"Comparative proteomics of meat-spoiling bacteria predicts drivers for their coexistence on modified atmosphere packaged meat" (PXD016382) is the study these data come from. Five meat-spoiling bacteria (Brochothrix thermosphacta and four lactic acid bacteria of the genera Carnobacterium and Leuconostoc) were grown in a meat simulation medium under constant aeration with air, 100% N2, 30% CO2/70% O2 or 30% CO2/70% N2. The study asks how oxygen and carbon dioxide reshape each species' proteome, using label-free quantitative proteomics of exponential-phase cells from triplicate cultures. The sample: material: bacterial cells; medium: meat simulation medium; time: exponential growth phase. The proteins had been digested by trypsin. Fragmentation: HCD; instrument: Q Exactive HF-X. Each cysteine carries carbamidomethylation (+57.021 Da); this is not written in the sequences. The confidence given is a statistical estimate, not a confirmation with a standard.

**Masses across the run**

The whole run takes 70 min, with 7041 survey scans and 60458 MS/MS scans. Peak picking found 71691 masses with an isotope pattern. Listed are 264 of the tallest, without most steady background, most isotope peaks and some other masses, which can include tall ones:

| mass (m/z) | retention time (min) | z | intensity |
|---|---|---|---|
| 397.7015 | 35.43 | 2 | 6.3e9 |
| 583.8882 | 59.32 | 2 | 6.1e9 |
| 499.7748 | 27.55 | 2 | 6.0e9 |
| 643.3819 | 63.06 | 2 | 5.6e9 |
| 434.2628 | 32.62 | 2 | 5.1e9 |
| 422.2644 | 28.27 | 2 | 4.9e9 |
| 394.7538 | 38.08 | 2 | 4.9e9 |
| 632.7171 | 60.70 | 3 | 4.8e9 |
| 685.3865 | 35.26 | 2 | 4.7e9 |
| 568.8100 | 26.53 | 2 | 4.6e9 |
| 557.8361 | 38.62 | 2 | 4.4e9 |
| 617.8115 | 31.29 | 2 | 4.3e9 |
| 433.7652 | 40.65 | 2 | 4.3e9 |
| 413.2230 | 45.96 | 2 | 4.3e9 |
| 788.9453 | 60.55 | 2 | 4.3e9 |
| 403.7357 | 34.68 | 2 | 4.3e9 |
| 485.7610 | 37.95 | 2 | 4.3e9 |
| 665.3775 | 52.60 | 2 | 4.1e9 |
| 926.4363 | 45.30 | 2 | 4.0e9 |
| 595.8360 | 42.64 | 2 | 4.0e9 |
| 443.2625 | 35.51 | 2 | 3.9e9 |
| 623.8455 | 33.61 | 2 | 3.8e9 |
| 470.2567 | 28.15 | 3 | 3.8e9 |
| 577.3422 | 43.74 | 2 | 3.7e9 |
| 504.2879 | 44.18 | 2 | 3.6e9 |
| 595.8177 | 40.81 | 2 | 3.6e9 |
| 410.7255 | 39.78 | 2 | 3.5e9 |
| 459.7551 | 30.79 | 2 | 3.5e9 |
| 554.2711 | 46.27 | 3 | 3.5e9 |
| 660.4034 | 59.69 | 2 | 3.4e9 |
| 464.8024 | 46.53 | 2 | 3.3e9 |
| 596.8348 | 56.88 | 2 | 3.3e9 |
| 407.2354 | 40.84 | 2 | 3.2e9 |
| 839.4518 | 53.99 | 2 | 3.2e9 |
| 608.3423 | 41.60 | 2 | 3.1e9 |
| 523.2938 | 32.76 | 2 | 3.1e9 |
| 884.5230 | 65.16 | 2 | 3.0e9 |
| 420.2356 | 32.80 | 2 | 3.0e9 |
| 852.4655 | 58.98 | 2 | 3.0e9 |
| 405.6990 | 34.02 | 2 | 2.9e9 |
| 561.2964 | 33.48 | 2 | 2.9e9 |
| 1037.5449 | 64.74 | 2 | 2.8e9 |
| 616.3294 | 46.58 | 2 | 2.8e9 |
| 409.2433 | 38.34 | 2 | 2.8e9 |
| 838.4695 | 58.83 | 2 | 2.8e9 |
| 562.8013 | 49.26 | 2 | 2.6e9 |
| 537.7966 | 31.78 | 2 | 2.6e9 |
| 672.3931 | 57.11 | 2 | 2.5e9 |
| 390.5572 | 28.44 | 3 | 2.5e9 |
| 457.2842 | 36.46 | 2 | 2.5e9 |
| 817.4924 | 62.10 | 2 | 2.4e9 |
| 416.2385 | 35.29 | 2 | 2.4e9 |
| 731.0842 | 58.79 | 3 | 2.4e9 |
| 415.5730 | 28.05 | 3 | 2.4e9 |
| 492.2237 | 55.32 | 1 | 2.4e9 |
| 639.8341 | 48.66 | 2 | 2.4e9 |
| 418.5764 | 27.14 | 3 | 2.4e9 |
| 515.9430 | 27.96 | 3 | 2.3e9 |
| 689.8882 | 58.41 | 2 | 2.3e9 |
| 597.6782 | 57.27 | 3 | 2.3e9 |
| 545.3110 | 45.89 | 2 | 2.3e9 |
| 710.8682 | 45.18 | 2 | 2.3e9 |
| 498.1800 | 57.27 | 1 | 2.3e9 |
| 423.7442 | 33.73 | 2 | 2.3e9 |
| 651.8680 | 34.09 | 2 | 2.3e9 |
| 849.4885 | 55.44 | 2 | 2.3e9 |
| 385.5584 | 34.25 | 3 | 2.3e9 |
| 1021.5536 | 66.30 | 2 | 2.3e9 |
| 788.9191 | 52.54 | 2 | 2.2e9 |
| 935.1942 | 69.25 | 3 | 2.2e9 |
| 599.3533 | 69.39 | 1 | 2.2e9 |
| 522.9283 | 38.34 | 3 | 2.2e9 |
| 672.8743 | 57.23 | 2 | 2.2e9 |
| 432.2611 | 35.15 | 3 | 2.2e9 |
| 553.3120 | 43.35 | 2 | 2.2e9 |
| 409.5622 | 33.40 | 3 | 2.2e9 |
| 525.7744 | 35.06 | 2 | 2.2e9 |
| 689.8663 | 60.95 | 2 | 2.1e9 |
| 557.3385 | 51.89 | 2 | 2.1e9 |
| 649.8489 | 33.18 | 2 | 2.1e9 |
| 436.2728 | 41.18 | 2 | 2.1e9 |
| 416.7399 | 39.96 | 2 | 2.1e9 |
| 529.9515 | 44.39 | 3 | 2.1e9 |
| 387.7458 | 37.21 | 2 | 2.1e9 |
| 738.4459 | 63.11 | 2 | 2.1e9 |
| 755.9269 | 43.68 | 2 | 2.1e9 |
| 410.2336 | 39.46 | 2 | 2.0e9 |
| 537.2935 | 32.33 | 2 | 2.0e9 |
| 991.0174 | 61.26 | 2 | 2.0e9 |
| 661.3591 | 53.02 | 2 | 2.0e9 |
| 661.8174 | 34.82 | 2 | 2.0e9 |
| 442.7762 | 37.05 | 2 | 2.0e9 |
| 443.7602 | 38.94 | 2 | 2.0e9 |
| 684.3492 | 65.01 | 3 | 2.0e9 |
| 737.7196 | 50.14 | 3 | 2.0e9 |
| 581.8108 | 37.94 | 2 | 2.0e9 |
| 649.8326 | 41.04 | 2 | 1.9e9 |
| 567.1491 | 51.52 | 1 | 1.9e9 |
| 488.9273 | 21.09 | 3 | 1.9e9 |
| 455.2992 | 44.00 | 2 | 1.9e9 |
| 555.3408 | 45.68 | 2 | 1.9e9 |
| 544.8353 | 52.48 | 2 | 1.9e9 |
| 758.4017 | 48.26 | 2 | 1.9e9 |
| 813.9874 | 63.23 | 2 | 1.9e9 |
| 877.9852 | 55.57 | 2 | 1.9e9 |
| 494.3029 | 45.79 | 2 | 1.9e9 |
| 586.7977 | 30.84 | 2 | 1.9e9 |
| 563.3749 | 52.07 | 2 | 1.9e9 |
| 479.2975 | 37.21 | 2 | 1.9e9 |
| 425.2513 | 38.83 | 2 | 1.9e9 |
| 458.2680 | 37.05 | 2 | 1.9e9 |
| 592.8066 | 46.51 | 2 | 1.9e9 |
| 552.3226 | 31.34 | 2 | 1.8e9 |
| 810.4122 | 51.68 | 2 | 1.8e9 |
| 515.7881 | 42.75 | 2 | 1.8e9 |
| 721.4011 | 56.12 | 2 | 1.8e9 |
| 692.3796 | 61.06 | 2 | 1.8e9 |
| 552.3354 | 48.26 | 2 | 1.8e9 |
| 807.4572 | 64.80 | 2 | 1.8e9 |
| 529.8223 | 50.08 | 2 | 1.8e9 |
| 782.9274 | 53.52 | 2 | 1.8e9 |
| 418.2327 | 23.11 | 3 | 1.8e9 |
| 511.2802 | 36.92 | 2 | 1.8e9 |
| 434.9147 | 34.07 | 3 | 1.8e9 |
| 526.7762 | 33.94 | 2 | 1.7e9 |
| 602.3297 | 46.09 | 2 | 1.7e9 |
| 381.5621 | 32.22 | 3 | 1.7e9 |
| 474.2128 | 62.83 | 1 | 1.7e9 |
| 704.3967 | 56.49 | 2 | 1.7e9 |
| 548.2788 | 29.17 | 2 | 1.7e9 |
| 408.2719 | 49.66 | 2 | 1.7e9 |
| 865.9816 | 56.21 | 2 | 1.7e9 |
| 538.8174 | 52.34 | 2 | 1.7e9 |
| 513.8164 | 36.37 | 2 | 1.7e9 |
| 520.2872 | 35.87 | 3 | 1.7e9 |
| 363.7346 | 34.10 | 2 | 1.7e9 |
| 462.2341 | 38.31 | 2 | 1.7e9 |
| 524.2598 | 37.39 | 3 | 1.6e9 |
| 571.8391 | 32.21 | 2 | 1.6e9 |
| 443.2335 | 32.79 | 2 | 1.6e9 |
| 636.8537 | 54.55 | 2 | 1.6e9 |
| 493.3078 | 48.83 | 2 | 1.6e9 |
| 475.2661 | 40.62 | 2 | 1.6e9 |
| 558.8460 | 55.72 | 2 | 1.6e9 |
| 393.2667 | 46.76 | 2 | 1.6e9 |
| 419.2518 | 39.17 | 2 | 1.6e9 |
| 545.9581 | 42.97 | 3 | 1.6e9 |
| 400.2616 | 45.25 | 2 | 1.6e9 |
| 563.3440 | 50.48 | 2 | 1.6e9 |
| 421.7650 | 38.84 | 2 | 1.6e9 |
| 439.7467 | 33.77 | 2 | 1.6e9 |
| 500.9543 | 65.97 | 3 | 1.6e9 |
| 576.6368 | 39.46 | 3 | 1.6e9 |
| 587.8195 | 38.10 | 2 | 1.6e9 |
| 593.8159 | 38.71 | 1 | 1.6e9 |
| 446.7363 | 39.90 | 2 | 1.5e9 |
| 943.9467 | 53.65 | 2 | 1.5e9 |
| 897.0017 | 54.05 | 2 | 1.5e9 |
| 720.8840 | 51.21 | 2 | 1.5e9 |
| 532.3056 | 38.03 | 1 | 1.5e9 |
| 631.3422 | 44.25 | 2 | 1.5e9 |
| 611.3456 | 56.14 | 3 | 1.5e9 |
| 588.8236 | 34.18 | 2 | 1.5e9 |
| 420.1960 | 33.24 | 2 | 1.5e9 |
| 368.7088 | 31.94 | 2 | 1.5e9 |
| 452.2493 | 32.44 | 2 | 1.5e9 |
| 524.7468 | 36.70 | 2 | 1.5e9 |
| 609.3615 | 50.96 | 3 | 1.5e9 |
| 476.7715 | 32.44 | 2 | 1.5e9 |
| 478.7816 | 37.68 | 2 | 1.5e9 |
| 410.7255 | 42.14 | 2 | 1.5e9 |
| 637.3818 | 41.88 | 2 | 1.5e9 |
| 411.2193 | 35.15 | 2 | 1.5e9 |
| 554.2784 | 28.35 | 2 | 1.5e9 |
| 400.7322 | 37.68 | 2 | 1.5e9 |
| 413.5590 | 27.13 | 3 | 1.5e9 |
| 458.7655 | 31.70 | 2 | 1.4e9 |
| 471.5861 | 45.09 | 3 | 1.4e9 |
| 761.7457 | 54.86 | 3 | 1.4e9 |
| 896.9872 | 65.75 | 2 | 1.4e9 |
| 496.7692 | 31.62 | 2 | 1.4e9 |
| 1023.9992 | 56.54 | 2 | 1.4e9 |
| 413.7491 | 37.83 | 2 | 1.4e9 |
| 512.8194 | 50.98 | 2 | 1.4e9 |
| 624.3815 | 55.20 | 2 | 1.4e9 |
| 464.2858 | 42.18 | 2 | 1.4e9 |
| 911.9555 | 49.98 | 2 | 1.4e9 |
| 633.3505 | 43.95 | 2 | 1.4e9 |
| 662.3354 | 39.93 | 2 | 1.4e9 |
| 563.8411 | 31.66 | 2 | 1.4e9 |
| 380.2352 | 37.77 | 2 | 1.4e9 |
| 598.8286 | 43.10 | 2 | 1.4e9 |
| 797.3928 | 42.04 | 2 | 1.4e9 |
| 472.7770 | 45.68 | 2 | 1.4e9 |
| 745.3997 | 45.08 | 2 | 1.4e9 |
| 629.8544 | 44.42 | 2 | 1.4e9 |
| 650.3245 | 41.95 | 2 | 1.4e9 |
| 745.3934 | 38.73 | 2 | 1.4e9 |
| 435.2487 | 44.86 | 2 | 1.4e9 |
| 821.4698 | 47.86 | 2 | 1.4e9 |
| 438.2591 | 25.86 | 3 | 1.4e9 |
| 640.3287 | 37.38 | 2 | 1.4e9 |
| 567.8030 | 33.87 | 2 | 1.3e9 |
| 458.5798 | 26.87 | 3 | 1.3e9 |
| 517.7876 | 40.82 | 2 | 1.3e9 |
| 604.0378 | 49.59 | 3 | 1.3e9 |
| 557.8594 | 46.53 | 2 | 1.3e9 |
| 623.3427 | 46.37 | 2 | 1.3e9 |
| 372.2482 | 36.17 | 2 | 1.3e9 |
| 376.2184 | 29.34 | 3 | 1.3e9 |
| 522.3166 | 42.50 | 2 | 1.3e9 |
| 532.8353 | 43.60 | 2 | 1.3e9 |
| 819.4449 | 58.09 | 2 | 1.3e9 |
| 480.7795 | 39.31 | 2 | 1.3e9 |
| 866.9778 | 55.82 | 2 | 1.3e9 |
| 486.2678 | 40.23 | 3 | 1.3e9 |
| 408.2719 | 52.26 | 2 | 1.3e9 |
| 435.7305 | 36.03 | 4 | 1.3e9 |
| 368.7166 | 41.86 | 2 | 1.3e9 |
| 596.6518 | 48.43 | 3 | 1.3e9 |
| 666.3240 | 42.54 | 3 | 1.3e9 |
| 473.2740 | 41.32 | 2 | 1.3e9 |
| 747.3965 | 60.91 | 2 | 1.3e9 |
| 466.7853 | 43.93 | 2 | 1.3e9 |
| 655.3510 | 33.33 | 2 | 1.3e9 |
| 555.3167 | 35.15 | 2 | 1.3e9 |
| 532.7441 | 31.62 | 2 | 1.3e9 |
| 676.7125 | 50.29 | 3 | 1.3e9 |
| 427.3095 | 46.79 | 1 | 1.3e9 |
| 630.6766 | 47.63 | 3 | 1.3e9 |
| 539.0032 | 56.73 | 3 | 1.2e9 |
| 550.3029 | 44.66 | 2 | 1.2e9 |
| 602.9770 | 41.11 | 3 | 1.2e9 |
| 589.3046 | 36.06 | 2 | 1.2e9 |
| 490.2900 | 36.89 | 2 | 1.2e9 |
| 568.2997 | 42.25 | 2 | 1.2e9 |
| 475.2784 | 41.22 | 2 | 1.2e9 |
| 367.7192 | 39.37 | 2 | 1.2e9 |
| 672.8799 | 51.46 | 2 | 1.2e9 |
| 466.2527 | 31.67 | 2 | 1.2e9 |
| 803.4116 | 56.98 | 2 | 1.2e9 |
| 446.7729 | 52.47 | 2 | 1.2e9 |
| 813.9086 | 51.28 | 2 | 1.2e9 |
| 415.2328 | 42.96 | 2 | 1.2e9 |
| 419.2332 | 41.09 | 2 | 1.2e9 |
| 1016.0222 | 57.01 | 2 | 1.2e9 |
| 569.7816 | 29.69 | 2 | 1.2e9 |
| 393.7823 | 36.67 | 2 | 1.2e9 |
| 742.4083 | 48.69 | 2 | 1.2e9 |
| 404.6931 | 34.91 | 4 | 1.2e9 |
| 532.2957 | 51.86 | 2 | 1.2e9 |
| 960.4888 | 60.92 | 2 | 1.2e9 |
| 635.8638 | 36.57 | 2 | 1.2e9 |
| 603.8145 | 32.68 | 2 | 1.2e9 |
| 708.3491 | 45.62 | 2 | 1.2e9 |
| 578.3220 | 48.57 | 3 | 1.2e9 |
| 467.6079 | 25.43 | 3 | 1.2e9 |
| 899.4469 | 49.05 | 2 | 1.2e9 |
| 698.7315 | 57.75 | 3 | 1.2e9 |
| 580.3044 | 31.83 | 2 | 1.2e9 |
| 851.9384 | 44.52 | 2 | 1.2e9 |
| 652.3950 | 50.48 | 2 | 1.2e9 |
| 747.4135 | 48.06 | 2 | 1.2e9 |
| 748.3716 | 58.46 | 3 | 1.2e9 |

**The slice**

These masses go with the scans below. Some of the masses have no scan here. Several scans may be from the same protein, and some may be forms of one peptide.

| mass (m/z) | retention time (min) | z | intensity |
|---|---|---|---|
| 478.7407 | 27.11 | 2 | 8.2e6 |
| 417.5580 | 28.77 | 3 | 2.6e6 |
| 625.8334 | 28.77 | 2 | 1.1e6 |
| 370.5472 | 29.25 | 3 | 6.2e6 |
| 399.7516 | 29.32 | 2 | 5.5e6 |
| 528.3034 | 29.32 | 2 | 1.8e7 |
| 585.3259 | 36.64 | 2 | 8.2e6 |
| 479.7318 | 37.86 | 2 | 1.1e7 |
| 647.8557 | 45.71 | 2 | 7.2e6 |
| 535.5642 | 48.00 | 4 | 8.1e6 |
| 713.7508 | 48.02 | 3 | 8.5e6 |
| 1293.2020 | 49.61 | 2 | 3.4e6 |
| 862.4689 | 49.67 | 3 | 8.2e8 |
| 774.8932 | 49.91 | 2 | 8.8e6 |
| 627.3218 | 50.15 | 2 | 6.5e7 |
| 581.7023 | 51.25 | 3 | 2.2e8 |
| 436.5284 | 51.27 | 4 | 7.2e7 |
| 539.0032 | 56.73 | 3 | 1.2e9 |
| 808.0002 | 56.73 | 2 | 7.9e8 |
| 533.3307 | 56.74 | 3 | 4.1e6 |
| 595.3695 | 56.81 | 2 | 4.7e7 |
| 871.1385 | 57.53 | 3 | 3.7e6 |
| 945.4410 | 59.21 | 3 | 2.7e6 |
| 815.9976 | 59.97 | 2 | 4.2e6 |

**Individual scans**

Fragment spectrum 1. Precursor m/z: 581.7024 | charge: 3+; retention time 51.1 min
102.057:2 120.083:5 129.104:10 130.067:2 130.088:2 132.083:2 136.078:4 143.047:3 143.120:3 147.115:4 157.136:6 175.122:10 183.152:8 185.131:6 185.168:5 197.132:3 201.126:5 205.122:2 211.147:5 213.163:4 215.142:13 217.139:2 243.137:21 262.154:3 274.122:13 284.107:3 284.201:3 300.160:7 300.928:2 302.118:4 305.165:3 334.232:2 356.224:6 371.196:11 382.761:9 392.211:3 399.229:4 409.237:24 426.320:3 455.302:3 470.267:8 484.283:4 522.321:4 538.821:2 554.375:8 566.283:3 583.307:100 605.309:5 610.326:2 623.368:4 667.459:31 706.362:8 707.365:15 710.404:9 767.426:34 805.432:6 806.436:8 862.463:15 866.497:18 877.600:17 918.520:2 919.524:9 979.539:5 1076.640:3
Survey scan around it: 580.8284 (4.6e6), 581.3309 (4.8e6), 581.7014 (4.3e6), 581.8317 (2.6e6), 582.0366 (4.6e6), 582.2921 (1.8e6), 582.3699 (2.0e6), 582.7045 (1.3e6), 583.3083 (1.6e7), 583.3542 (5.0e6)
What each peak is: y1 at 175.122, y3 at 409.237, y3++ at 205.122, y4 at 522.321, y5 at 623.368, y6 at 710.404, y7 at 767.426, y8 at 866.497, y10 at 1076.640, y10++ at 538.821, b4 at 455.302, b5 at 554.375, b6 at 667.459, b6++ at 334.232, b7++ at 382.761, b8 at 877.600, y3-NH3 at 392.211, internal STIP at 399.229
Potential peptides:
#1 KNLVVLPIVGSTIPHR - confident, 99%
Protein: Small ribosomal subunit protein uS5 (rpsE, A0A1D2L5F4)
Further peaks fit a co-eluting peptide: LELVTGEFPR, 2+, precursor 580.83. Ions: b2 at 243.137, b3 at 356.224, y5 at 605.309, y6 at 706.362, y7 at 805.432, y8 at 918.520

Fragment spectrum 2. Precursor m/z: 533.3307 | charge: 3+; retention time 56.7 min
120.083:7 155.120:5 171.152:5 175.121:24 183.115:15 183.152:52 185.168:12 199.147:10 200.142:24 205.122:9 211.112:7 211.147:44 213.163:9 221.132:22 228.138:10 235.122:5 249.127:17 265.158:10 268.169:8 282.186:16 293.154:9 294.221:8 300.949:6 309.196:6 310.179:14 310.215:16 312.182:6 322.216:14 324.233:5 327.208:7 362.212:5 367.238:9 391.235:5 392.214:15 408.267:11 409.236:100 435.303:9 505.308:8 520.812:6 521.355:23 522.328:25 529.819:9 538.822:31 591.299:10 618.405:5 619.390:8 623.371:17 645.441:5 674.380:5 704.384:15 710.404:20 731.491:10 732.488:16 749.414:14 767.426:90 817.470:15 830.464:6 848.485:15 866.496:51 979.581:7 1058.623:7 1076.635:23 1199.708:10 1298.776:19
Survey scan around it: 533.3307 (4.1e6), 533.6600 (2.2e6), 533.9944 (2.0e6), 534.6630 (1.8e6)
What each peak is: none
Potential peptides: no reliable match

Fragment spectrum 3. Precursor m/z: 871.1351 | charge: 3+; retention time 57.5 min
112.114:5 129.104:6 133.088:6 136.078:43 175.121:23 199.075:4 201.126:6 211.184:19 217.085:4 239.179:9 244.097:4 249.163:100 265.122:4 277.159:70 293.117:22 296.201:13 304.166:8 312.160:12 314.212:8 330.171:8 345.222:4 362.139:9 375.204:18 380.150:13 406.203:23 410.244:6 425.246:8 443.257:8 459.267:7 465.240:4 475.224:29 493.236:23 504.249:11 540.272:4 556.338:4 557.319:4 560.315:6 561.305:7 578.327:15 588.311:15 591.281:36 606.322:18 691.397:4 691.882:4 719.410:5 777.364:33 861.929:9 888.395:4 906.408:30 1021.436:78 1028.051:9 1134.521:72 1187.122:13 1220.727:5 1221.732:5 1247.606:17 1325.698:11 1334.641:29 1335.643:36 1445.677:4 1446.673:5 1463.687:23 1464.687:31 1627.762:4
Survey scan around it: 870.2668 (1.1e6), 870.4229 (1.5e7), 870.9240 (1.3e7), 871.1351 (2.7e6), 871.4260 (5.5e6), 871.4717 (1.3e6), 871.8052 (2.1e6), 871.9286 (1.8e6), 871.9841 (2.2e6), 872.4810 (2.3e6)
What each peak is: none
Potential peptides: no confident match

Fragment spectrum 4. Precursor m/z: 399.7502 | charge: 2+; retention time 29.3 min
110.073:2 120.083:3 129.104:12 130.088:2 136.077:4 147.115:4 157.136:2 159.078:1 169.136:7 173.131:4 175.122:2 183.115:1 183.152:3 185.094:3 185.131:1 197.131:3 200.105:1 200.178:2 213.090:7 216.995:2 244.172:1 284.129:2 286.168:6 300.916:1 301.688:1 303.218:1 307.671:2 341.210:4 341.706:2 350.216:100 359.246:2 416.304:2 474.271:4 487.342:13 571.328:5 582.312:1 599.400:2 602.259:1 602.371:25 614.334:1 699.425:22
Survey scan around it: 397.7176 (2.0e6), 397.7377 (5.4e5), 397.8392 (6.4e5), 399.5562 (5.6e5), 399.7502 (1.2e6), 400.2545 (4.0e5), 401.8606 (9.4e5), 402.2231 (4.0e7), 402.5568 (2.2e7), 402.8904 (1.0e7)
What each peak is: y1 at 147.115, y2 at 303.218, y3 at 416.304, y4 at 487.342, y4++ at 244.172, y5 at 602.371, y5++ at 301.688, y6 at 699.425, y6++ at 350.216, b2 at 197.131, y1-H2O at 129.104, y1-NH3 at 130.088, y6-H2O++ at 341.210, y6-NH3++ at 341.706, a2 at 169.136, internal AI-CO at 157.136, internal PD-CO at 185.094, internal AI at 185.131, internal PD at 213.090, internal PDA at 284.129
Potential peptides:
#1 VPDAIRK - confident, 99%
Protein: Small ribosomal subunit protein uS5 (rpsE, A0A1D2L5F4)

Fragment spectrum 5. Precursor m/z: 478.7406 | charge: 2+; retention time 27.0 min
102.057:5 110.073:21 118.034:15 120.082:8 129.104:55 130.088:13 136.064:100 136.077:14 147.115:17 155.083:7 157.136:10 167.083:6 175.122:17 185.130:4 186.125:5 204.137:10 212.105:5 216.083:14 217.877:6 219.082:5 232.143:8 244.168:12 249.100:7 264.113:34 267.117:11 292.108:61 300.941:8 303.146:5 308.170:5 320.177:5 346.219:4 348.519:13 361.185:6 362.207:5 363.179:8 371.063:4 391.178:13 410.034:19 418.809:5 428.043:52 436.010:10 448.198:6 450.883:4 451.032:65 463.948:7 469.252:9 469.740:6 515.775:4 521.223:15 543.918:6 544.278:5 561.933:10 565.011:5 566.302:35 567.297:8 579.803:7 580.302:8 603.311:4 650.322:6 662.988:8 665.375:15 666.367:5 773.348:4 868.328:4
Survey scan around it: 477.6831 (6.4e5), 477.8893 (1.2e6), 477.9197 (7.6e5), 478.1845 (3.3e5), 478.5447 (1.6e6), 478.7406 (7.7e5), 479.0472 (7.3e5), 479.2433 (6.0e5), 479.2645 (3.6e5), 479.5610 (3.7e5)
What each peak is: y1 at 147.115, y2 at 204.137, y4 at 362.207, y6 at 566.302, y7 at 665.375, b3 at 292.108, b4 at 391.178, b5 at 448.198, y1-H2O at 129.104, y1-NH3 at 130.088, y2-H2O at 186.125, a3 at 264.113, Imm-H at 110.073, Imm-F at 120.082
Potential peptides:
#1 N[Ammonia-loss]GHVGFGTGK - likely, 70%
Protein: Small ribosomal subunit protein uS5 (rpsE, A0A1D2L5F4), if the peptide is right

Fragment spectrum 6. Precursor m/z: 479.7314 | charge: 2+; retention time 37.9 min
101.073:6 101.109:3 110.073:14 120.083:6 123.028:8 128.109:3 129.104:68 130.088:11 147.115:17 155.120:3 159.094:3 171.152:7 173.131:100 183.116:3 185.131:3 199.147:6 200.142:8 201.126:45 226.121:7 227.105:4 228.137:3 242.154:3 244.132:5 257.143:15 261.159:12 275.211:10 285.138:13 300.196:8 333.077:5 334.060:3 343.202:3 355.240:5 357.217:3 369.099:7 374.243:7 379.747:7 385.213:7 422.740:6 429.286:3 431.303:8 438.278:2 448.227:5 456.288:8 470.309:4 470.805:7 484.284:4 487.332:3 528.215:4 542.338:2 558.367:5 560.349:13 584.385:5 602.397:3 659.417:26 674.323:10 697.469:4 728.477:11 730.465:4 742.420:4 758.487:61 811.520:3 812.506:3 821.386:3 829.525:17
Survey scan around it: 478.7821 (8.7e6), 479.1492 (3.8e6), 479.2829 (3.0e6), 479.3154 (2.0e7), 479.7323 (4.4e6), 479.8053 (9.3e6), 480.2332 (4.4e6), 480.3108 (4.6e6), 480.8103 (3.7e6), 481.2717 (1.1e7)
What each peak is: y1 at 147.115, y3 at 448.227, y5 at 674.323, y6 at 821.386, b2 at 285.138, y1-H2O at 129.104, y1-NH3 at 130.088, y2-H2O at 244.132, a2 at 257.143, Imm-K at 101.109, Imm-H at 110.073, Imm-F at 120.083, Imm-W at 159.094
Potential peptides:
#1 HFPEWDK - probable, 95%
Protein: Acyl-CoA thioesterase (yneP, A0A1D2KRE0)

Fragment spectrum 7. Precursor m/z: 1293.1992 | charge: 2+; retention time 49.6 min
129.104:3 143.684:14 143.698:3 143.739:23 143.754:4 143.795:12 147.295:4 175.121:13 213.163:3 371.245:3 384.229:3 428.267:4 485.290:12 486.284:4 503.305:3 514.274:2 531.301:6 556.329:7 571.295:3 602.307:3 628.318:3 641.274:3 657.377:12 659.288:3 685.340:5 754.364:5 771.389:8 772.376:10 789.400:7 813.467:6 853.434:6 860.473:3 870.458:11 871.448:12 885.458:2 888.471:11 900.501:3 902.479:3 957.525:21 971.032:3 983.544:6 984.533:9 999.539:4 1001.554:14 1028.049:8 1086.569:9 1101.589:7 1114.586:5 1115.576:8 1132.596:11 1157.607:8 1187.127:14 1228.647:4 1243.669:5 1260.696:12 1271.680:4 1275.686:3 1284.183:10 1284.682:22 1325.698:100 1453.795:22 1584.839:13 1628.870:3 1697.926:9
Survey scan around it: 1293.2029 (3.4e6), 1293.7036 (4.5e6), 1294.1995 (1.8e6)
What each peak is: y1 at 175.121, y3 at 371.245, y4 at 428.267, y5 at 485.290, y6 at 556.329, y7 at 657.377, y9 at 813.467, y10 at 900.501, y11 at 957.525, y12 at 1086.569, y13 at 1157.607, y14 at 1228.647, y15 at 1325.698, y16 at 1453.795, y17 at 1584.839, y18 at 1697.926, y21++ at 971.032, y22++ at 999.539, y23++ at 1028.049, y24++ at 1101.589, y26++ at 1187.127, y27++ at 1243.669, b2 at 213.163, b4 at 384.229, b5 at 531.301, b9 at 789.400, b10 at 888.471, b11 at 1001.554, b12 at 1132.596, b13 at 1260.696, b17 at 1628.870, b5-NH3 at 514.274, b6-NH3 at 571.295, b7-NH3 at 628.318, b8-NH3 at 685.340, b9-H2O at 771.389, b9-NH3 at 772.376, b10-H2O at 870.458, b10-NH3 at 871.448, b11-H2O at 983.544, b11-NH3 at 984.533, b12-H2O at 1114.586, b12-NH3 at 1115.576, a5 at 503.305, a10 at 860.473, precursor-H2O++ at 1284.183, precursor-NH3++ at 1284.682
Potential peptides:
#1 VLGNFGGGSVLMKPAAEGSGVTAGGPVR - confident, 99%
Protein: Small ribosomal subunit protein uS5 (rpsE, A0A1D2L5F4)

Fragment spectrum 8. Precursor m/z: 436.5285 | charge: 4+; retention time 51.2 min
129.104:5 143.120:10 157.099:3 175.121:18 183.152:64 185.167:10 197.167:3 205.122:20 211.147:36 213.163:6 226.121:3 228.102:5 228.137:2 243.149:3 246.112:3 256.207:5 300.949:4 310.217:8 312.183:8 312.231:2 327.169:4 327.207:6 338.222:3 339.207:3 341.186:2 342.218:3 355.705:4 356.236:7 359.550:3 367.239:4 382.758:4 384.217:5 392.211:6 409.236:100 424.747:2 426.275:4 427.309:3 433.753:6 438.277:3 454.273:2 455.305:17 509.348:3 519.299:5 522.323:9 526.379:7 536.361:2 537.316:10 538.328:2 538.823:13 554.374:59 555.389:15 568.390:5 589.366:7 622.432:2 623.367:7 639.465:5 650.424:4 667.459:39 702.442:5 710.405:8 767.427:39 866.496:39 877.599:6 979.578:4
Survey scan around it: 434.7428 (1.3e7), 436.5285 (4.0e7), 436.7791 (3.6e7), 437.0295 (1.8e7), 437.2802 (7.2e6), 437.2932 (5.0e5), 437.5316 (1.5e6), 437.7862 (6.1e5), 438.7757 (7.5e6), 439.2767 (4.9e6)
Same neutral mass as scan 1, in a different charge state and at about the same time. The peaks in common include scan 1's y3, y3++, y4, y5, y6, y7, y8 and y10++.
What each peak is: y1 at 175.121, y2 at 312.183, y3 at 409.236, y3++ at 205.122, y4 at 522.323, y5 at 623.367, y6 at 710.405, y6++ at 355.705, y7 at 767.427, y7++ at 384.217, y8 at 866.496, y8++ at 433.753, y9 at 979.578, y10++ at 538.823, y10+++ at 359.550, b2 at 243.149, b3 at 356.236, b4 at 455.305, b5 at 554.374, b6 at 667.459, b7++ at 382.758, b8 at 877.599, y3-NH3 at 392.211, y8-H2O++ at 424.747, b2-NH3 at 226.121, b3-H2O at 338.222, b3-NH3 at 339.207, b4-NH3 at 438.277, b5-H2O at 536.361, a4 at 427.309, a5 at 526.379, a6 at 639.465, internal VG-CO at 129.104, internal VG at 157.099, internal LP-CO at 183.152, internal LV-CO at 185.167, internal LP at 211.147, internal LV at 213.163, internal GST-H2O at 228.102, internal NL at 228.137, internal GST at 246.112, internal VLP at 310.217, internal LVV at 312.231, internal NLV at 327.207, internal PIVG at 367.239, internal NLVV at 426.275, internal PIVGS at 454.273
Potential peptides:
#1 KNLVVLPIVGSTIPHR - confident, 99%
Protein: Small ribosomal subunit protein uS5 (rpsE, A0A1D2L5F4)

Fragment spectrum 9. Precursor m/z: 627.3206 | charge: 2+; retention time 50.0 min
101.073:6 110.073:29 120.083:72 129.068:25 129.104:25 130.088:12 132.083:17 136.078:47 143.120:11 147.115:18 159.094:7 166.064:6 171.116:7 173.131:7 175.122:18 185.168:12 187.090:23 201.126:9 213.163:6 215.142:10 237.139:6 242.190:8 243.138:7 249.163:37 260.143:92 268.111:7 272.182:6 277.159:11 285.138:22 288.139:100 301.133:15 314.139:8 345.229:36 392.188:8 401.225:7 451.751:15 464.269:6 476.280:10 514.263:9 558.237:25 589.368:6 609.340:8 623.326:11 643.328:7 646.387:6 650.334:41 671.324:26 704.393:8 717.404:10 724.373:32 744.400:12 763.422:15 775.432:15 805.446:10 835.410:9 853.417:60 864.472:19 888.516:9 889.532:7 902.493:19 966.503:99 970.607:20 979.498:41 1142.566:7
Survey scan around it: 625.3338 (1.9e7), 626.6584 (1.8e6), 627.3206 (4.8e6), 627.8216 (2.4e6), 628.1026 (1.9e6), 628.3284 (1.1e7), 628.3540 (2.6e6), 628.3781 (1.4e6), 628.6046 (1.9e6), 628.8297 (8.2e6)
What each peak is: y1 at 175.122, y3 at 345.229, y5 at 623.326, y6 at 724.373, y7 at 853.417, y8 at 966.503, b2 at 288.139, b3 at 401.225, y7-H2O at 835.410, a2 at 260.143, internal GL-CO at 143.120, internal GL at 171.116, internal IE-CO at 215.142, internal IE at 243.138, Imm-Y at 136.078, Imm-W at 159.094
Potential peptides:
#1 TWIETYDGLR - confident, 99%
Protein: Acyl-CoA thioesterase (yneP, A0A1D2KRE0)

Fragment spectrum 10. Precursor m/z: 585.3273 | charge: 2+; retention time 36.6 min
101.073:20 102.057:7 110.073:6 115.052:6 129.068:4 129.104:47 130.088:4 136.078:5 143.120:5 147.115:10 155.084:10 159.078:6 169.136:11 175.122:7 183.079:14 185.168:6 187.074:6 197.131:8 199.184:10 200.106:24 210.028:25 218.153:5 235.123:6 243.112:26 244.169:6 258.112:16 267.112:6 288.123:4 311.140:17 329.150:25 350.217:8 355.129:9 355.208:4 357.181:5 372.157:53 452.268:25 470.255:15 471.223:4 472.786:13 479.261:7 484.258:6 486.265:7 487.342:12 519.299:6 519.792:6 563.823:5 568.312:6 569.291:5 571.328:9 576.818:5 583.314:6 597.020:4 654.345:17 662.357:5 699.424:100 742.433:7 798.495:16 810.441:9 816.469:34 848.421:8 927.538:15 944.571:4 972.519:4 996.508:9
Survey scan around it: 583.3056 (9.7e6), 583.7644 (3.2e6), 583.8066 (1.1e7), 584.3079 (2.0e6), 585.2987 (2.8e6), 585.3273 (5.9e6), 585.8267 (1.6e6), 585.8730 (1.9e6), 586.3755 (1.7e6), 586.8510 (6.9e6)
Compared with scan 4, the neutral mass is about 371.15 Da heavier. Recurring here: scan 4's y1, y4, y6 and y6++.
What each peak is: y1 at 147.115, y4 at 487.342, y6 at 699.424, y6++ at 350.217, y7 at 798.495, y8 at 927.538, b1 at 115.052, b2 at 243.112, b3 at 372.157, b4 at 471.223, y1-H2O at 129.104, y1-NH3 at 130.088, y9-H2O++ at 519.299, y9-NH3++ at 519.792, b3-NH3 at 355.129, precursor-NH3++ at 576.818, internal QEV at 357.181, Imm-Q at 101.073, Imm-E at 102.057
Potential peptides:
#1 [Carbamyl]-AQEVPDAIRK - probable, 85%
Protein: Small ribosomal subunit protein uS5 (rpsE, A0A1D2L5F4)

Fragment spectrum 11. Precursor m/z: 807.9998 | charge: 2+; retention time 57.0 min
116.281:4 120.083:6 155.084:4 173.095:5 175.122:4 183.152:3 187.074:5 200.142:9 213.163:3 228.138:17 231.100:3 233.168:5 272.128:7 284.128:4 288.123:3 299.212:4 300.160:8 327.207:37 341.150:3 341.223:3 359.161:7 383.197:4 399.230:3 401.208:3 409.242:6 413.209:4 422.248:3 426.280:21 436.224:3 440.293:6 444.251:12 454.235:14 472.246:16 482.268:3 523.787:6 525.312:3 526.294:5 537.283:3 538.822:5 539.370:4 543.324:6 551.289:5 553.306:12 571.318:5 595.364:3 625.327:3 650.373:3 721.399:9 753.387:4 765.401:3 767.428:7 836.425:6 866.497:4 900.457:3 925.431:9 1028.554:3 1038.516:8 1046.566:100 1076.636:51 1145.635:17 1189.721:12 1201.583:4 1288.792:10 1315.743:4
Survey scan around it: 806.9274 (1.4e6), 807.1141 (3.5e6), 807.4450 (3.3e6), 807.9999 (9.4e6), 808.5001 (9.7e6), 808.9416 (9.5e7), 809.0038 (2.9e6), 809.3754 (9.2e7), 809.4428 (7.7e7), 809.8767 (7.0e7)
Against scan 8, this peptide measures about 128.10 Da lighter. Shared peaks include scan 8's y1, y7, y8 and y10++. Shifted by that mass: scan 8's b3 to 228.138 (b2 here), b4 to 327.207 (b3 here), b5 to 426.280 (b4 here).
What each peak is: y1 at 175.122, y7 at 767.428, y8 at 866.497, y10 at 1076.636, y10++ at 538.822, y11 at 1189.721, y11++ at 595.364, y12 at 1288.792, b2 at 228.138, b3 at 327.207, b4 at 426.280, a2 at 200.142, a3 at 299.212, internal STIP at 399.230
Potential peptides:
#1 NLVVLPIVGSTIPHR - confident, 99%
Protein: Small ribosomal subunit protein uS5 (rpsE, A0A1D2L5F4)
Further peaks fit a co-eluting peptide: ATEGLVPIDGLEQFK, 2+, precursor 808.94. Ions: b2 at 173.095, b4 at 359.161, y3 at 422.248, b5 at 472.246, y4 at 551.289, b6 at 571.318, y6 at 721.399, y7 at 836.425, y9 at 1046.566, y10 at 1145.635, y12 at 1315.743

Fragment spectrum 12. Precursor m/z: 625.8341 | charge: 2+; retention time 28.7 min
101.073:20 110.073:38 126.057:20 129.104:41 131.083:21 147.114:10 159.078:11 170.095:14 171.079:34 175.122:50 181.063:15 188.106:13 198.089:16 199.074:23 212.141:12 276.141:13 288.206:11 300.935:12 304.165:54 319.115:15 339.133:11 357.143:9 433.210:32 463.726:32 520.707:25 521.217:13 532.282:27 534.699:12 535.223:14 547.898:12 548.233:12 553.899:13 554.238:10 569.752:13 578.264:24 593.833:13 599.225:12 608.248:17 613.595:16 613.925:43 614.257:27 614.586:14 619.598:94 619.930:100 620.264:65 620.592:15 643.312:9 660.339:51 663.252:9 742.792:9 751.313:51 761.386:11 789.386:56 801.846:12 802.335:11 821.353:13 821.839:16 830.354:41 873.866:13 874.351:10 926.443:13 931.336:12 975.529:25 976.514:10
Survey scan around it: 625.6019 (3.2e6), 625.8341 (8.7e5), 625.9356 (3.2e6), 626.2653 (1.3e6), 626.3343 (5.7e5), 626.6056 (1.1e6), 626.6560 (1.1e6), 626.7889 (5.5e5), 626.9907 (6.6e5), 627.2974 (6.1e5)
What each peak is: y1 at 175.122, y2 at 288.206, y6 at 761.386, y8 at 975.529, b2 at 276.141, b2-CH4SO at 212.141, precursor-CH4SO++ at 593.833
Potential peptides:
#1 M[Oxidation]KTINETEIR - probable, 90%
Protein: Acyl-CoA thioesterase (yneP, A0A1D2KRE0)

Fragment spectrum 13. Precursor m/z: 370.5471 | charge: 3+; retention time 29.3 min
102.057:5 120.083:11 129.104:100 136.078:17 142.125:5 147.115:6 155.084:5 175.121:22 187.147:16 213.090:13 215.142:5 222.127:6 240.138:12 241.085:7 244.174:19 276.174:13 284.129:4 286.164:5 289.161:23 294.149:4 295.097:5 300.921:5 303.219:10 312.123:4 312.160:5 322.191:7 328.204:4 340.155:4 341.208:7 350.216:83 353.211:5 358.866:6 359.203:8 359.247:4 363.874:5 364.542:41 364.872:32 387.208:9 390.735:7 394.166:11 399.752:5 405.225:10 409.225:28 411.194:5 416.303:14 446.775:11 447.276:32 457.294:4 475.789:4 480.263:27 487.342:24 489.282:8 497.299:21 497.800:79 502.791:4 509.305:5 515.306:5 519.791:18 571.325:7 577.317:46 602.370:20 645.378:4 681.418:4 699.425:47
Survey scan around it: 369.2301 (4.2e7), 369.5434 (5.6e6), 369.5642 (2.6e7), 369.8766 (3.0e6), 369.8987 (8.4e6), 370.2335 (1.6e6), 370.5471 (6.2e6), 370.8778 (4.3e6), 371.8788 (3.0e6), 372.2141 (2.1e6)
What each peak is: y1 at 175.121, y2 at 322.191, y3 at 409.225, y4 at 480.263, y5 at 577.317, y5++ at 289.161, y6++ at 353.211, b2-H2O at 240.138, b3-H2O at 387.208, b4-H2O at 515.306, a1 at 102.057, precursor-H2O+++ at 364.542, precursor-NH3+++ at 364.872, Imm-F at 120.083
Potential peptides:
#1 EKFKPASFR - confident, 99%
Protein: Acyl-CoA thioesterase (yneP, A0A1D2KRE0)

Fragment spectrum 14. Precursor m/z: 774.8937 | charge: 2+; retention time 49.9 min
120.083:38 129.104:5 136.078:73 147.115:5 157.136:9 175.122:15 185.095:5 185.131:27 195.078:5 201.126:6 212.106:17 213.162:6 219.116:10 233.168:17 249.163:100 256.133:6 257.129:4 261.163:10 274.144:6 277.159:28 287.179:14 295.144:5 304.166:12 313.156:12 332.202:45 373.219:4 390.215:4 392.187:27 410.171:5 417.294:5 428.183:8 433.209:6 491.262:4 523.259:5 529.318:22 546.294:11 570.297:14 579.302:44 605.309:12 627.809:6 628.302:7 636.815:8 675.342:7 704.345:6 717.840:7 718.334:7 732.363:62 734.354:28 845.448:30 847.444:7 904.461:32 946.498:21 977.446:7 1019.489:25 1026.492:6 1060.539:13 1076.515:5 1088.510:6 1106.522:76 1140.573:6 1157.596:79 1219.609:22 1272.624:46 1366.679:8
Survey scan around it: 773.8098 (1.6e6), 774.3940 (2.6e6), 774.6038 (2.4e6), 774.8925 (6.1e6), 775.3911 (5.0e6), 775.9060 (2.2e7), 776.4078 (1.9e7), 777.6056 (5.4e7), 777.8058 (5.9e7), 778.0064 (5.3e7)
What each peak is: y1 at 175.122, y2 at 304.166, y3 at 433.209, y4 at 546.294, y5 at 675.342, y6 at 732.363, y7 at 845.448, y8 at 946.498, y9 at 1060.539, y10 at 1157.596, y10++ at 579.302, y11 at 1272.624, y11++ at 636.815, b2 at 277.159, b3 at 392.187, y10-NH3 at 1140.573, y10-H2O++ at 570.297, y11-H2O++ at 627.809, y11-NH3++ at 628.302, a2 at 249.163, internal PN at 212.106, internal PNT-H2O at 295.144, internal PNT at 313.156, internal DPNT at 428.183, Imm-Y at 136.078
Potential peptides:
#1 YIDPNTLGELEER - confident, 99%
Protein: Small ribosomal subunit protein uS5 (rpsE, A0A1D2L5F4)

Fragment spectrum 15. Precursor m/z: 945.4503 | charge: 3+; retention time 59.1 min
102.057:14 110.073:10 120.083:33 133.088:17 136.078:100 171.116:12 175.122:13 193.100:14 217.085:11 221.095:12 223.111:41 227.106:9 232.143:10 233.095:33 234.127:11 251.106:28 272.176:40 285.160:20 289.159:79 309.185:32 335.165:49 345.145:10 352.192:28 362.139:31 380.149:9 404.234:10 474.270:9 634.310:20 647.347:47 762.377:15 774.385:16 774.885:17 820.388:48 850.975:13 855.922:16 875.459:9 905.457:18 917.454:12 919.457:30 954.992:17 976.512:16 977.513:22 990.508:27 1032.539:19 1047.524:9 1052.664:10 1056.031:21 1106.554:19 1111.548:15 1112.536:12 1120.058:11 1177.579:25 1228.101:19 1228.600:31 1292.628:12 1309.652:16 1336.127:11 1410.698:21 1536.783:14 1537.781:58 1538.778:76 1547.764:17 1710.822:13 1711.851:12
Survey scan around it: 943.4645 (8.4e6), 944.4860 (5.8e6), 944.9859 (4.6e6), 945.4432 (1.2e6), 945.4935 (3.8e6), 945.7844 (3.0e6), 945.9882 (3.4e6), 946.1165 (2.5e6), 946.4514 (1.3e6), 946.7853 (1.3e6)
What each peak is: y1 at 175.122, y2 at 232.143, y4 at 474.270, y5 at 634.310, y6 at 820.388, y7 at 919.457, y8 at 1032.539, y10 at 1309.652, y11 at 1410.698, y12 at 1547.764, y12++ at 774.385, y13 at 1710.822, y13++ at 855.922, y14++ at 905.457, y15++ at 954.992, y16++ at 990.508, y17++ at 1056.031, y18++ at 1120.058, y19++ at 1177.579, y20++ at 1228.101, y22++ at 1336.127, b2 at 251.106, b3 at 380.149, y10-NH3 at 1292.628, y17-NH3++ at 1047.524, y18-NH3++ at 1111.548, b2-H2O at 233.095, b3-H2O at 362.139, a2 at 223.111, internal AV at 171.116, internal SE at 217.085, internal TDQ at 345.145, Imm-E at 102.057, Imm-H at 110.073, Imm-Y at 136.078, y12++ 13C at 774.885, y20++ 13C at 1228.600
Potential peptides:
#1 YSETDQMAVVYHTNYLVWCEIGR - confident, 99%
Protein: Acyl-CoA thioesterase (yneP, A0A1D2KRE0)

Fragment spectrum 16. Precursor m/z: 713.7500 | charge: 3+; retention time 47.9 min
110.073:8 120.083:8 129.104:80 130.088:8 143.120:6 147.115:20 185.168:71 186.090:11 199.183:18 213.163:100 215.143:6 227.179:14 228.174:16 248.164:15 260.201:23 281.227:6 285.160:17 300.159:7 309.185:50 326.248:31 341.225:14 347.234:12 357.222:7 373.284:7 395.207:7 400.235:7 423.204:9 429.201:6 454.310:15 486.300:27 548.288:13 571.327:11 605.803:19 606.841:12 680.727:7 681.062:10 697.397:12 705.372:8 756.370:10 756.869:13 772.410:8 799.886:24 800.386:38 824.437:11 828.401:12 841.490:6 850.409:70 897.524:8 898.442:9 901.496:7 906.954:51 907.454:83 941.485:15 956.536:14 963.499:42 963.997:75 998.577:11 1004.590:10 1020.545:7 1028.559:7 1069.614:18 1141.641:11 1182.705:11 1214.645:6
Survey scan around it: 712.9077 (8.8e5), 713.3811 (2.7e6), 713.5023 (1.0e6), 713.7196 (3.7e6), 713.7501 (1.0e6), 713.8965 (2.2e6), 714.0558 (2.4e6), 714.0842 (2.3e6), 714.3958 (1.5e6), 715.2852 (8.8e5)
What each peak is: y1 at 147.115, y2 at 248.164, y3 at 347.234, y8 at 897.524, y9 at 998.577, y10 at 1069.614, y11 at 1182.705, y16++ at 841.490, y18++ at 956.536, y19+++ at 680.727, b2 at 228.174, b3 at 357.222, y1-H2O at 129.104, y1-NH3 at 130.088, Imm-H at 110.073, y19+++ 13C at 681.062
Potential peptides:
#1 VKETGELSLLATTQHAIVTK - probable, 90%
Protein: Acyl-CoA thioesterase (yneP, A0A1D2KRE0)
Further peaks fit a co-eluting peptide: VDAHYEIIPEIK, 2+, precursor 713.90. Ions: y2 at 260.201, b4 at 423.204, y4 at 486.300, b7 at 828.401, b8 at 941.485, y9 at 1141.641

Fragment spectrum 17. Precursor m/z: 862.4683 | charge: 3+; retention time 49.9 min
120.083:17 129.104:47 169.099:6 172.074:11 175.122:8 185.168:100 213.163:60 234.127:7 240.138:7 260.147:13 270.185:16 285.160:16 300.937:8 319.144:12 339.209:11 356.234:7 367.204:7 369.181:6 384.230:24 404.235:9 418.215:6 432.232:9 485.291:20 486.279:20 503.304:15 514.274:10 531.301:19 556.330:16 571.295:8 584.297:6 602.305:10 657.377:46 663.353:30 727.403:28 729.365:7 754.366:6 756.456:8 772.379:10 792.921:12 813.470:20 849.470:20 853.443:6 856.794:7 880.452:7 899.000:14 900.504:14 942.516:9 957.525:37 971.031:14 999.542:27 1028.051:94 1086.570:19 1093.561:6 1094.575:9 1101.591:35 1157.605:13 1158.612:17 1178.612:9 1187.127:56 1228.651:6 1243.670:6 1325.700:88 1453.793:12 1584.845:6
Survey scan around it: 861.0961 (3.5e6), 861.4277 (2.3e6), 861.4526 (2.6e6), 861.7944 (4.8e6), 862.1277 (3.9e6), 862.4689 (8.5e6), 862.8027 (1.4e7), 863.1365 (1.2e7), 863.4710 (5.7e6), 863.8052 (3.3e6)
Same neutral mass as scan 7, in a different charge state and at about the same time. Shared peaks include scan 7's y15, y16, y17, y21++, y22++, y23++, y24++ and y26++.
What each peak is: y1 at 175.122, y5 at 485.291, y6 at 556.330, y7 at 657.377, y8 at 756.456, y9 at 813.470, y10 at 900.504, y11 at 957.525, y12 at 1086.570, y13 at 1157.605, y14 at 1228.651, y15 at 1325.700, y15++ at 663.353, y16 at 1453.793, y16++ at 727.403, y17 at 1584.845, y17++ at 792.921, y18++ at 849.470, y19++ at 899.000, y20++ at 942.516, y21++ at 971.031, y22++ at 999.542, y23++ at 1028.051, y24++ at 1101.591, y25++ at 1158.612, y26++ at 1187.127, b2 at 213.163, b3 at 270.185, b4 at 384.230, b5 at 531.301, y26-NH3++ at 1178.612, b4-NH3 at 367.204, b5-NH3 at 514.274, b6-NH3 at 571.295, b9-NH3 at 772.379, b13-NH3 at 1243.670, a2 at 185.168, a4 at 356.234, a5 at 503.304, precursor-NH3+++ at 856.794, internal PA at 169.099, internal GN at 172.074, internal PAA at 240.138, internal MK at 260.147, internal LGN at 285.160, internal GNF at 319.144, internal PAAE at 369.181, internal LGNF at 432.232, Imm-F at 120.083
Potential peptides:
#1 VLGNFGGGSVLMKPAAEGSGVTAGGPVR - confident, 99%
Protein: Small ribosomal subunit protein uS5 (rpsE, A0A1D2L5F4)

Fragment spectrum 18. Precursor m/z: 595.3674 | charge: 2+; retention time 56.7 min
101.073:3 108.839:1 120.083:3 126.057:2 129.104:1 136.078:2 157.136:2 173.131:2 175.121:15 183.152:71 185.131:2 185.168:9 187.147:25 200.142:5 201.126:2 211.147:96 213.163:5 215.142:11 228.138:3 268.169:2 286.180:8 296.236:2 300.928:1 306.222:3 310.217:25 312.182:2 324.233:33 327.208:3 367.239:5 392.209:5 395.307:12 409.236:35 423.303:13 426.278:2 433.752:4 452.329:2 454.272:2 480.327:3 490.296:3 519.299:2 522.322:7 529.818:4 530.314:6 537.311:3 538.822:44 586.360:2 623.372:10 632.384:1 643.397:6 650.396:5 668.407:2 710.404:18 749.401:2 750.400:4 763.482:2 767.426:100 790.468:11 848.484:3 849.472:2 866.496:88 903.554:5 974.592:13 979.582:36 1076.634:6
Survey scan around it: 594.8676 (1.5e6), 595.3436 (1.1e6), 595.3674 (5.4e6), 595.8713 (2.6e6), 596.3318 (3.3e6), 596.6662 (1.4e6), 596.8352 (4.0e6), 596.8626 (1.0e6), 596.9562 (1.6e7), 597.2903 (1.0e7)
Against scan 11, the neutral mass is about 425.26 Da lighter. The peaks in common include that scan's y1, y7, y8, y10 and y10++.
What each peak is: y1 at 175.121, y2 at 312.182, y3 at 409.236, y4 at 522.322, y5 at 623.372, y6 at 710.404, y7 at 767.426, y8 at 866.496, y8++ at 433.752, y9 at 979.582, y9++ at 490.296, y10 at 1076.634, y10++ at 538.822, b2 at 211.147, b3 at 324.233, b4 at 423.303, b5 at 480.327, b7 at 668.407, y3-NH3 at 392.209, y7-NH3 at 750.400, y8-H2O at 848.484, y8-NH3 at 849.472, y10-H2O++ at 529.818, y10-NH3++ at 530.314, b3-H2O at 306.222, b7-H2O at 650.396, b8-H2O at 763.482, a2 at 183.152, a3 at 296.236, a4 at 395.307, a5 at 452.329, precursor-H2O++ at 586.360, internal IV-CO at 185.168, internal TI-CO at 187.147, internal IV at 213.163, internal TI at 215.142, internal PIV at 310.217, internal PIVG at 367.239, internal PIVGS at 454.272
Potential peptides:
#1 LPIVGSTIPHR - confident, 99%
Protein: Small ribosomal subunit protein uS5 (rpsE, A0A1D2L5F4)

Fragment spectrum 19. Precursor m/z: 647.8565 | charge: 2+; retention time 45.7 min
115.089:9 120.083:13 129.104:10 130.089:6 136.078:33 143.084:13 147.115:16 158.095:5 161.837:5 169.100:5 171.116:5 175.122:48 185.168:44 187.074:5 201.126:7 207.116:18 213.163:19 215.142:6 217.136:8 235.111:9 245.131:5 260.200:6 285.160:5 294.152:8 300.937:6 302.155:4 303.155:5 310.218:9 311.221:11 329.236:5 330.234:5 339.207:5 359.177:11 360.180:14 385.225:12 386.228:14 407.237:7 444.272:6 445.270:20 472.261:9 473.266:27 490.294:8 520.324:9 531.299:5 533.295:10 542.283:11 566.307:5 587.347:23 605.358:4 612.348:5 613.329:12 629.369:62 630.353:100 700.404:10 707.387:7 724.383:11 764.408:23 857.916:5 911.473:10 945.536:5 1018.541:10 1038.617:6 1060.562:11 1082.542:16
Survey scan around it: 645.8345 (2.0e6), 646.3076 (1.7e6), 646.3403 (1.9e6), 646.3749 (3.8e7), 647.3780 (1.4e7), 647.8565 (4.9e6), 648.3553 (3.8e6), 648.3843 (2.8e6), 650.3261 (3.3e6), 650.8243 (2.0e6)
Against scan 17, this peptide measures about 1290.68 Da lighter. The peaks in common include scan 17's b2 and b5. Shifted by that mass: that scan's y17 to 294.152 (y2 here).
What each peak is: y1 at 147.115, y2 at 294.152, y3 at 407.237, y7 at 707.387, y8 at 764.408, y9 at 911.473, y11 at 1082.542, b2 at 213.163, b5 at 531.299, y1-H2O at 129.104, y1-NH3 at 130.089, y8-CH4SO at 700.404, y11-CH4SO at 1018.541, a2 at 185.168, internal LGN at 285.160, Imm-F at 120.083
Potential peptides:
#1 VLGNFGGGSVLM[Oxidation]K - confident, 99%
Protein: Small ribosomal subunit protein uS5 (rpsE, A0A1D2L5F4)

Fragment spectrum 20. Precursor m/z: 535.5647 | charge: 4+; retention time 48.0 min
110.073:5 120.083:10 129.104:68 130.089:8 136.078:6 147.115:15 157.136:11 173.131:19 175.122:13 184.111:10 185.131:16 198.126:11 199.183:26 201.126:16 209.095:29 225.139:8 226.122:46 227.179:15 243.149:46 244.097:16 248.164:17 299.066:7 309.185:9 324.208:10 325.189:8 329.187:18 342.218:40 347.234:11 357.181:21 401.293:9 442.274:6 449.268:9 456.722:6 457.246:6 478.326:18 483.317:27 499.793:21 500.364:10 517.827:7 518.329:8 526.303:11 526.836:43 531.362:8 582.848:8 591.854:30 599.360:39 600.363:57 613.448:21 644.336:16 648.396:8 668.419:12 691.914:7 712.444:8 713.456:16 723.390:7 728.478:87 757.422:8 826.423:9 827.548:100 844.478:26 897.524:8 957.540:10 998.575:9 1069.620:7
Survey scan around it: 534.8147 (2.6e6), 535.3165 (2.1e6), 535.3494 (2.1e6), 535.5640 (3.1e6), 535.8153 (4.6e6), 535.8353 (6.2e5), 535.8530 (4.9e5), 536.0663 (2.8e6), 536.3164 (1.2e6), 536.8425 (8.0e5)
The same neutral mass as scan 16, in a different charge state and at about the same time. Recurring here: that scan's y1, y2, y3, y8, y9 and y10.
What each peak is: y1 at 147.115, y2 at 248.164, y3 at 347.234, y5 at 531.362, y6 at 668.419, y8 at 897.524, y8++ at 449.268, y9 at 998.575, y9++ at 499.793, y10 at 1069.620, y11++ at 591.854, y12++ at 648.396, y13++ at 691.914, b6 at 644.336, b7 at 757.422, b9 at 957.540, y1-H2O at 129.104, y1-NH3 at 130.089, y10-H2O++ at 526.303, y11-H2O++ at 582.848, Imm-H at 110.073
Potential peptides:
#1 VKETGELSLLATTQHAIVTK - confident, 99%
Protein: Acyl-CoA thioesterase (yneP, A0A1D2KRE0)
Further peaks fit a co-eluting peptide: AGDIIPEVVR, 2+, precursor 534.81. Ions: y1 at 175.122, b3 at 244.097, b4 at 357.181, y5 at 599.360, y6 at 712.444

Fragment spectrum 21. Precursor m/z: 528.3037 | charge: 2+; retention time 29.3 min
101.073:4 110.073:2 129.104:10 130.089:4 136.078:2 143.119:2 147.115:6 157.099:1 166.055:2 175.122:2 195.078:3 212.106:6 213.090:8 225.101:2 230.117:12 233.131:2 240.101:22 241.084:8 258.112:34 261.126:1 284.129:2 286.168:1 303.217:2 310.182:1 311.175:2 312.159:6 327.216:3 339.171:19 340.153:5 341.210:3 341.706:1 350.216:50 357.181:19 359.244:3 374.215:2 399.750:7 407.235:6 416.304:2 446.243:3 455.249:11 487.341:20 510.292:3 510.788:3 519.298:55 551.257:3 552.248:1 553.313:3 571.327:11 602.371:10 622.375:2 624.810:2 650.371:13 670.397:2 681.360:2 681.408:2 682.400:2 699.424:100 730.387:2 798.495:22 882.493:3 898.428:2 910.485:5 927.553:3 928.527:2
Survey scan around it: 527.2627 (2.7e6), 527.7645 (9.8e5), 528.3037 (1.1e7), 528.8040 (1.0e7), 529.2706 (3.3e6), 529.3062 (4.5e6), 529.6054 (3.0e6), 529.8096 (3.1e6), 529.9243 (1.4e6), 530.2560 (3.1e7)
Against scan 4, this peptide measures about 257.11 Da heavier. The two peak together, so the shorter may have broken off the longer in the ion source. Recurring here: that scan's y1, y2, y3, y4, y5, y6 and y6++.
What each peak is: y1 at 147.115, y2 at 303.217, y3 at 416.304, y4 at 487.341, y5 at 602.371, y6 at 699.424, y6++ at 350.216, y7 at 798.495, y7++ at 399.750, b2 at 258.112, b3 at 357.181, b8++ at 455.249, y1-H2O at 129.104, y1-NH3 at 130.089, y6-H2O at 681.408, y6-NH3 at 682.400, y6-H2O++ at 341.210, y6-NH3++ at 341.706, b2-H2O at 240.101, b2-NH3 at 241.084, b3-H2O at 339.171, b3-NH3 at 340.153, b5-H2O at 551.257, b8-H2O++ at 446.243, a1 at 101.073, a2 at 230.117, precursor-H2O++ at 519.298, internal PD at 213.090, internal PDA at 284.129, internal VPD at 312.159, internal PDAIR at 553.313
Potential peptides:
#1 QEVPDAIRK - confident, 99%
Protein: Small ribosomal subunit protein uS5 (rpsE, A0A1D2L5F4)

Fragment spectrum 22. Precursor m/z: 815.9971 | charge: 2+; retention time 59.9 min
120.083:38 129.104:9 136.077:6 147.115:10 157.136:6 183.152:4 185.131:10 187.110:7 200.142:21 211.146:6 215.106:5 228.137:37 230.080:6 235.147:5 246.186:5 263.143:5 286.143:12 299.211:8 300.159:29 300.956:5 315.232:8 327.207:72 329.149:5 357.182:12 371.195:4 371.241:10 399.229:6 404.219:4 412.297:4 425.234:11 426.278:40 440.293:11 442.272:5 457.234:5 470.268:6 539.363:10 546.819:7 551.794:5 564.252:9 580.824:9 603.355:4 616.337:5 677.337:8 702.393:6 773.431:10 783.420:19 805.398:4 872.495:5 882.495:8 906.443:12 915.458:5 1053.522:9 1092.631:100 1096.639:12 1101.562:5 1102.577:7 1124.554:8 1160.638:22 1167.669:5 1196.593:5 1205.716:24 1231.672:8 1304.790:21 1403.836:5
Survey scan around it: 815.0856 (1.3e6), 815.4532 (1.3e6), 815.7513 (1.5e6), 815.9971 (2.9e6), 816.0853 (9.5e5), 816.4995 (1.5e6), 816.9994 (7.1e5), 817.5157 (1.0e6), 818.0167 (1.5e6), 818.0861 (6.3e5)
What each peak is: y3 at 425.234, y7 at 783.420, y8 at 882.495, y10 at 1092.631, y10++ at 546.819, y11 at 1205.716, y11++ at 603.355, y12 at 1304.790, b2 at 228.137, b3 at 327.207, b4 at 426.278, b5 at 539.363, a2 at 200.142, a3 at 299.211, internal LP-CO at 183.152, internal LP at 211.146, internal STIP at 399.229
Potential peptides:
#1 NLVVLPIVGSTIPH[Oxidation]R - possible, 45%
#2 NLVVLPIVGSTIP[Oxidation]HR - unlikely, 25%
Protein: Small ribosomal subunit protein uS5 (rpsE, A0A1D2L5F4), if the peptide is right

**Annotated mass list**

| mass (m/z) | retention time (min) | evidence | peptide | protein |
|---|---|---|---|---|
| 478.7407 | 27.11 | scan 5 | N[Ammonia-loss]GHVGFGTGK (uncertain) | rpsE, if the peptide is right |
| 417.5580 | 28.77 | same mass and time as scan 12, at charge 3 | M[Oxidation]KTINETEIR | yneP |
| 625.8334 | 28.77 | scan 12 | M[Oxidation]KTINETEIR | yneP |
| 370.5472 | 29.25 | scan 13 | EKFKPASFR | yneP |
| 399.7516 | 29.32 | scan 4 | VPDAIRK | rpsE |
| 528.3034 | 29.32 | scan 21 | QEVPDAIRK | rpsE |
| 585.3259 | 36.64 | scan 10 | [Carbamyl]-AQEVPDAIRK | rpsE |
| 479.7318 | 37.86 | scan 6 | HFPEWDK | yneP |
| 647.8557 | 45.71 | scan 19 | VLGNFGGGSVLM[Oxidation]K | rpsE |
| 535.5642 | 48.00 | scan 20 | VKETGELSLLATTQHAIVTK | yneP |
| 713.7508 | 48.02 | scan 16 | VKETGELSLLATTQHAIVTK | yneP |
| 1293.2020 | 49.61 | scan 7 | VLGNFGGGSVLMKPAAEGSGVTAGGPVR | rpsE |
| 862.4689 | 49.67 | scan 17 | VLGNFGGGSVLMKPAAEGSGVTAGGPVR | rpsE |
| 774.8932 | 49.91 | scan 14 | YIDPNTLGELEER | rpsE |
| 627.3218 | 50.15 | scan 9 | TWIETYDGLR | yneP |
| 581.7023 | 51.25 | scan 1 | KNLVVLPIVGSTIPHR | rpsE |
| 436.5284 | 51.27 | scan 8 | KNLVVLPIVGSTIPHR | rpsE |
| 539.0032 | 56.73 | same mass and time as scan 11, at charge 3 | NLVVLPIVGSTIPHR | rpsE |
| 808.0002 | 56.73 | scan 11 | NLVVLPIVGSTIPHR | rpsE |
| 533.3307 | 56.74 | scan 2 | unassigned | - |
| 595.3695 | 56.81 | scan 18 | LPIVGSTIPHR | rpsE |
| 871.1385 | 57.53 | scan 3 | unassigned | - |
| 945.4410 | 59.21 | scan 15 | YSETDQMAVVYHTNYLVWCEIGR | yneP |
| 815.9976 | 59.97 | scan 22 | NLVVLPIVGSTIPH[Oxidation]R (only a guess) | rpsE, if the peptide is right |

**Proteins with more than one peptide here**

- Scans 1, 4, 7, 8, 10, 11, 14, 17, 18, 19 and 21: 9 peptides of Small ribosomal subunit protein uS5 (rpsE, A0A1D2L5F4). These scans cover residues 3-15, 54-63 and 70-113 of its 167 residues. Scans 5 and 22 may belong here too.
- Scans 6, 9, 12, 13, 15, 16 and 20: 6 peptides of Acyl-CoA thioesterase (yneP, A0A1D2KRE0). These scans cover residues 1-10, 13-35, 79-88, 97-125 and 127-133 of its 140 residues.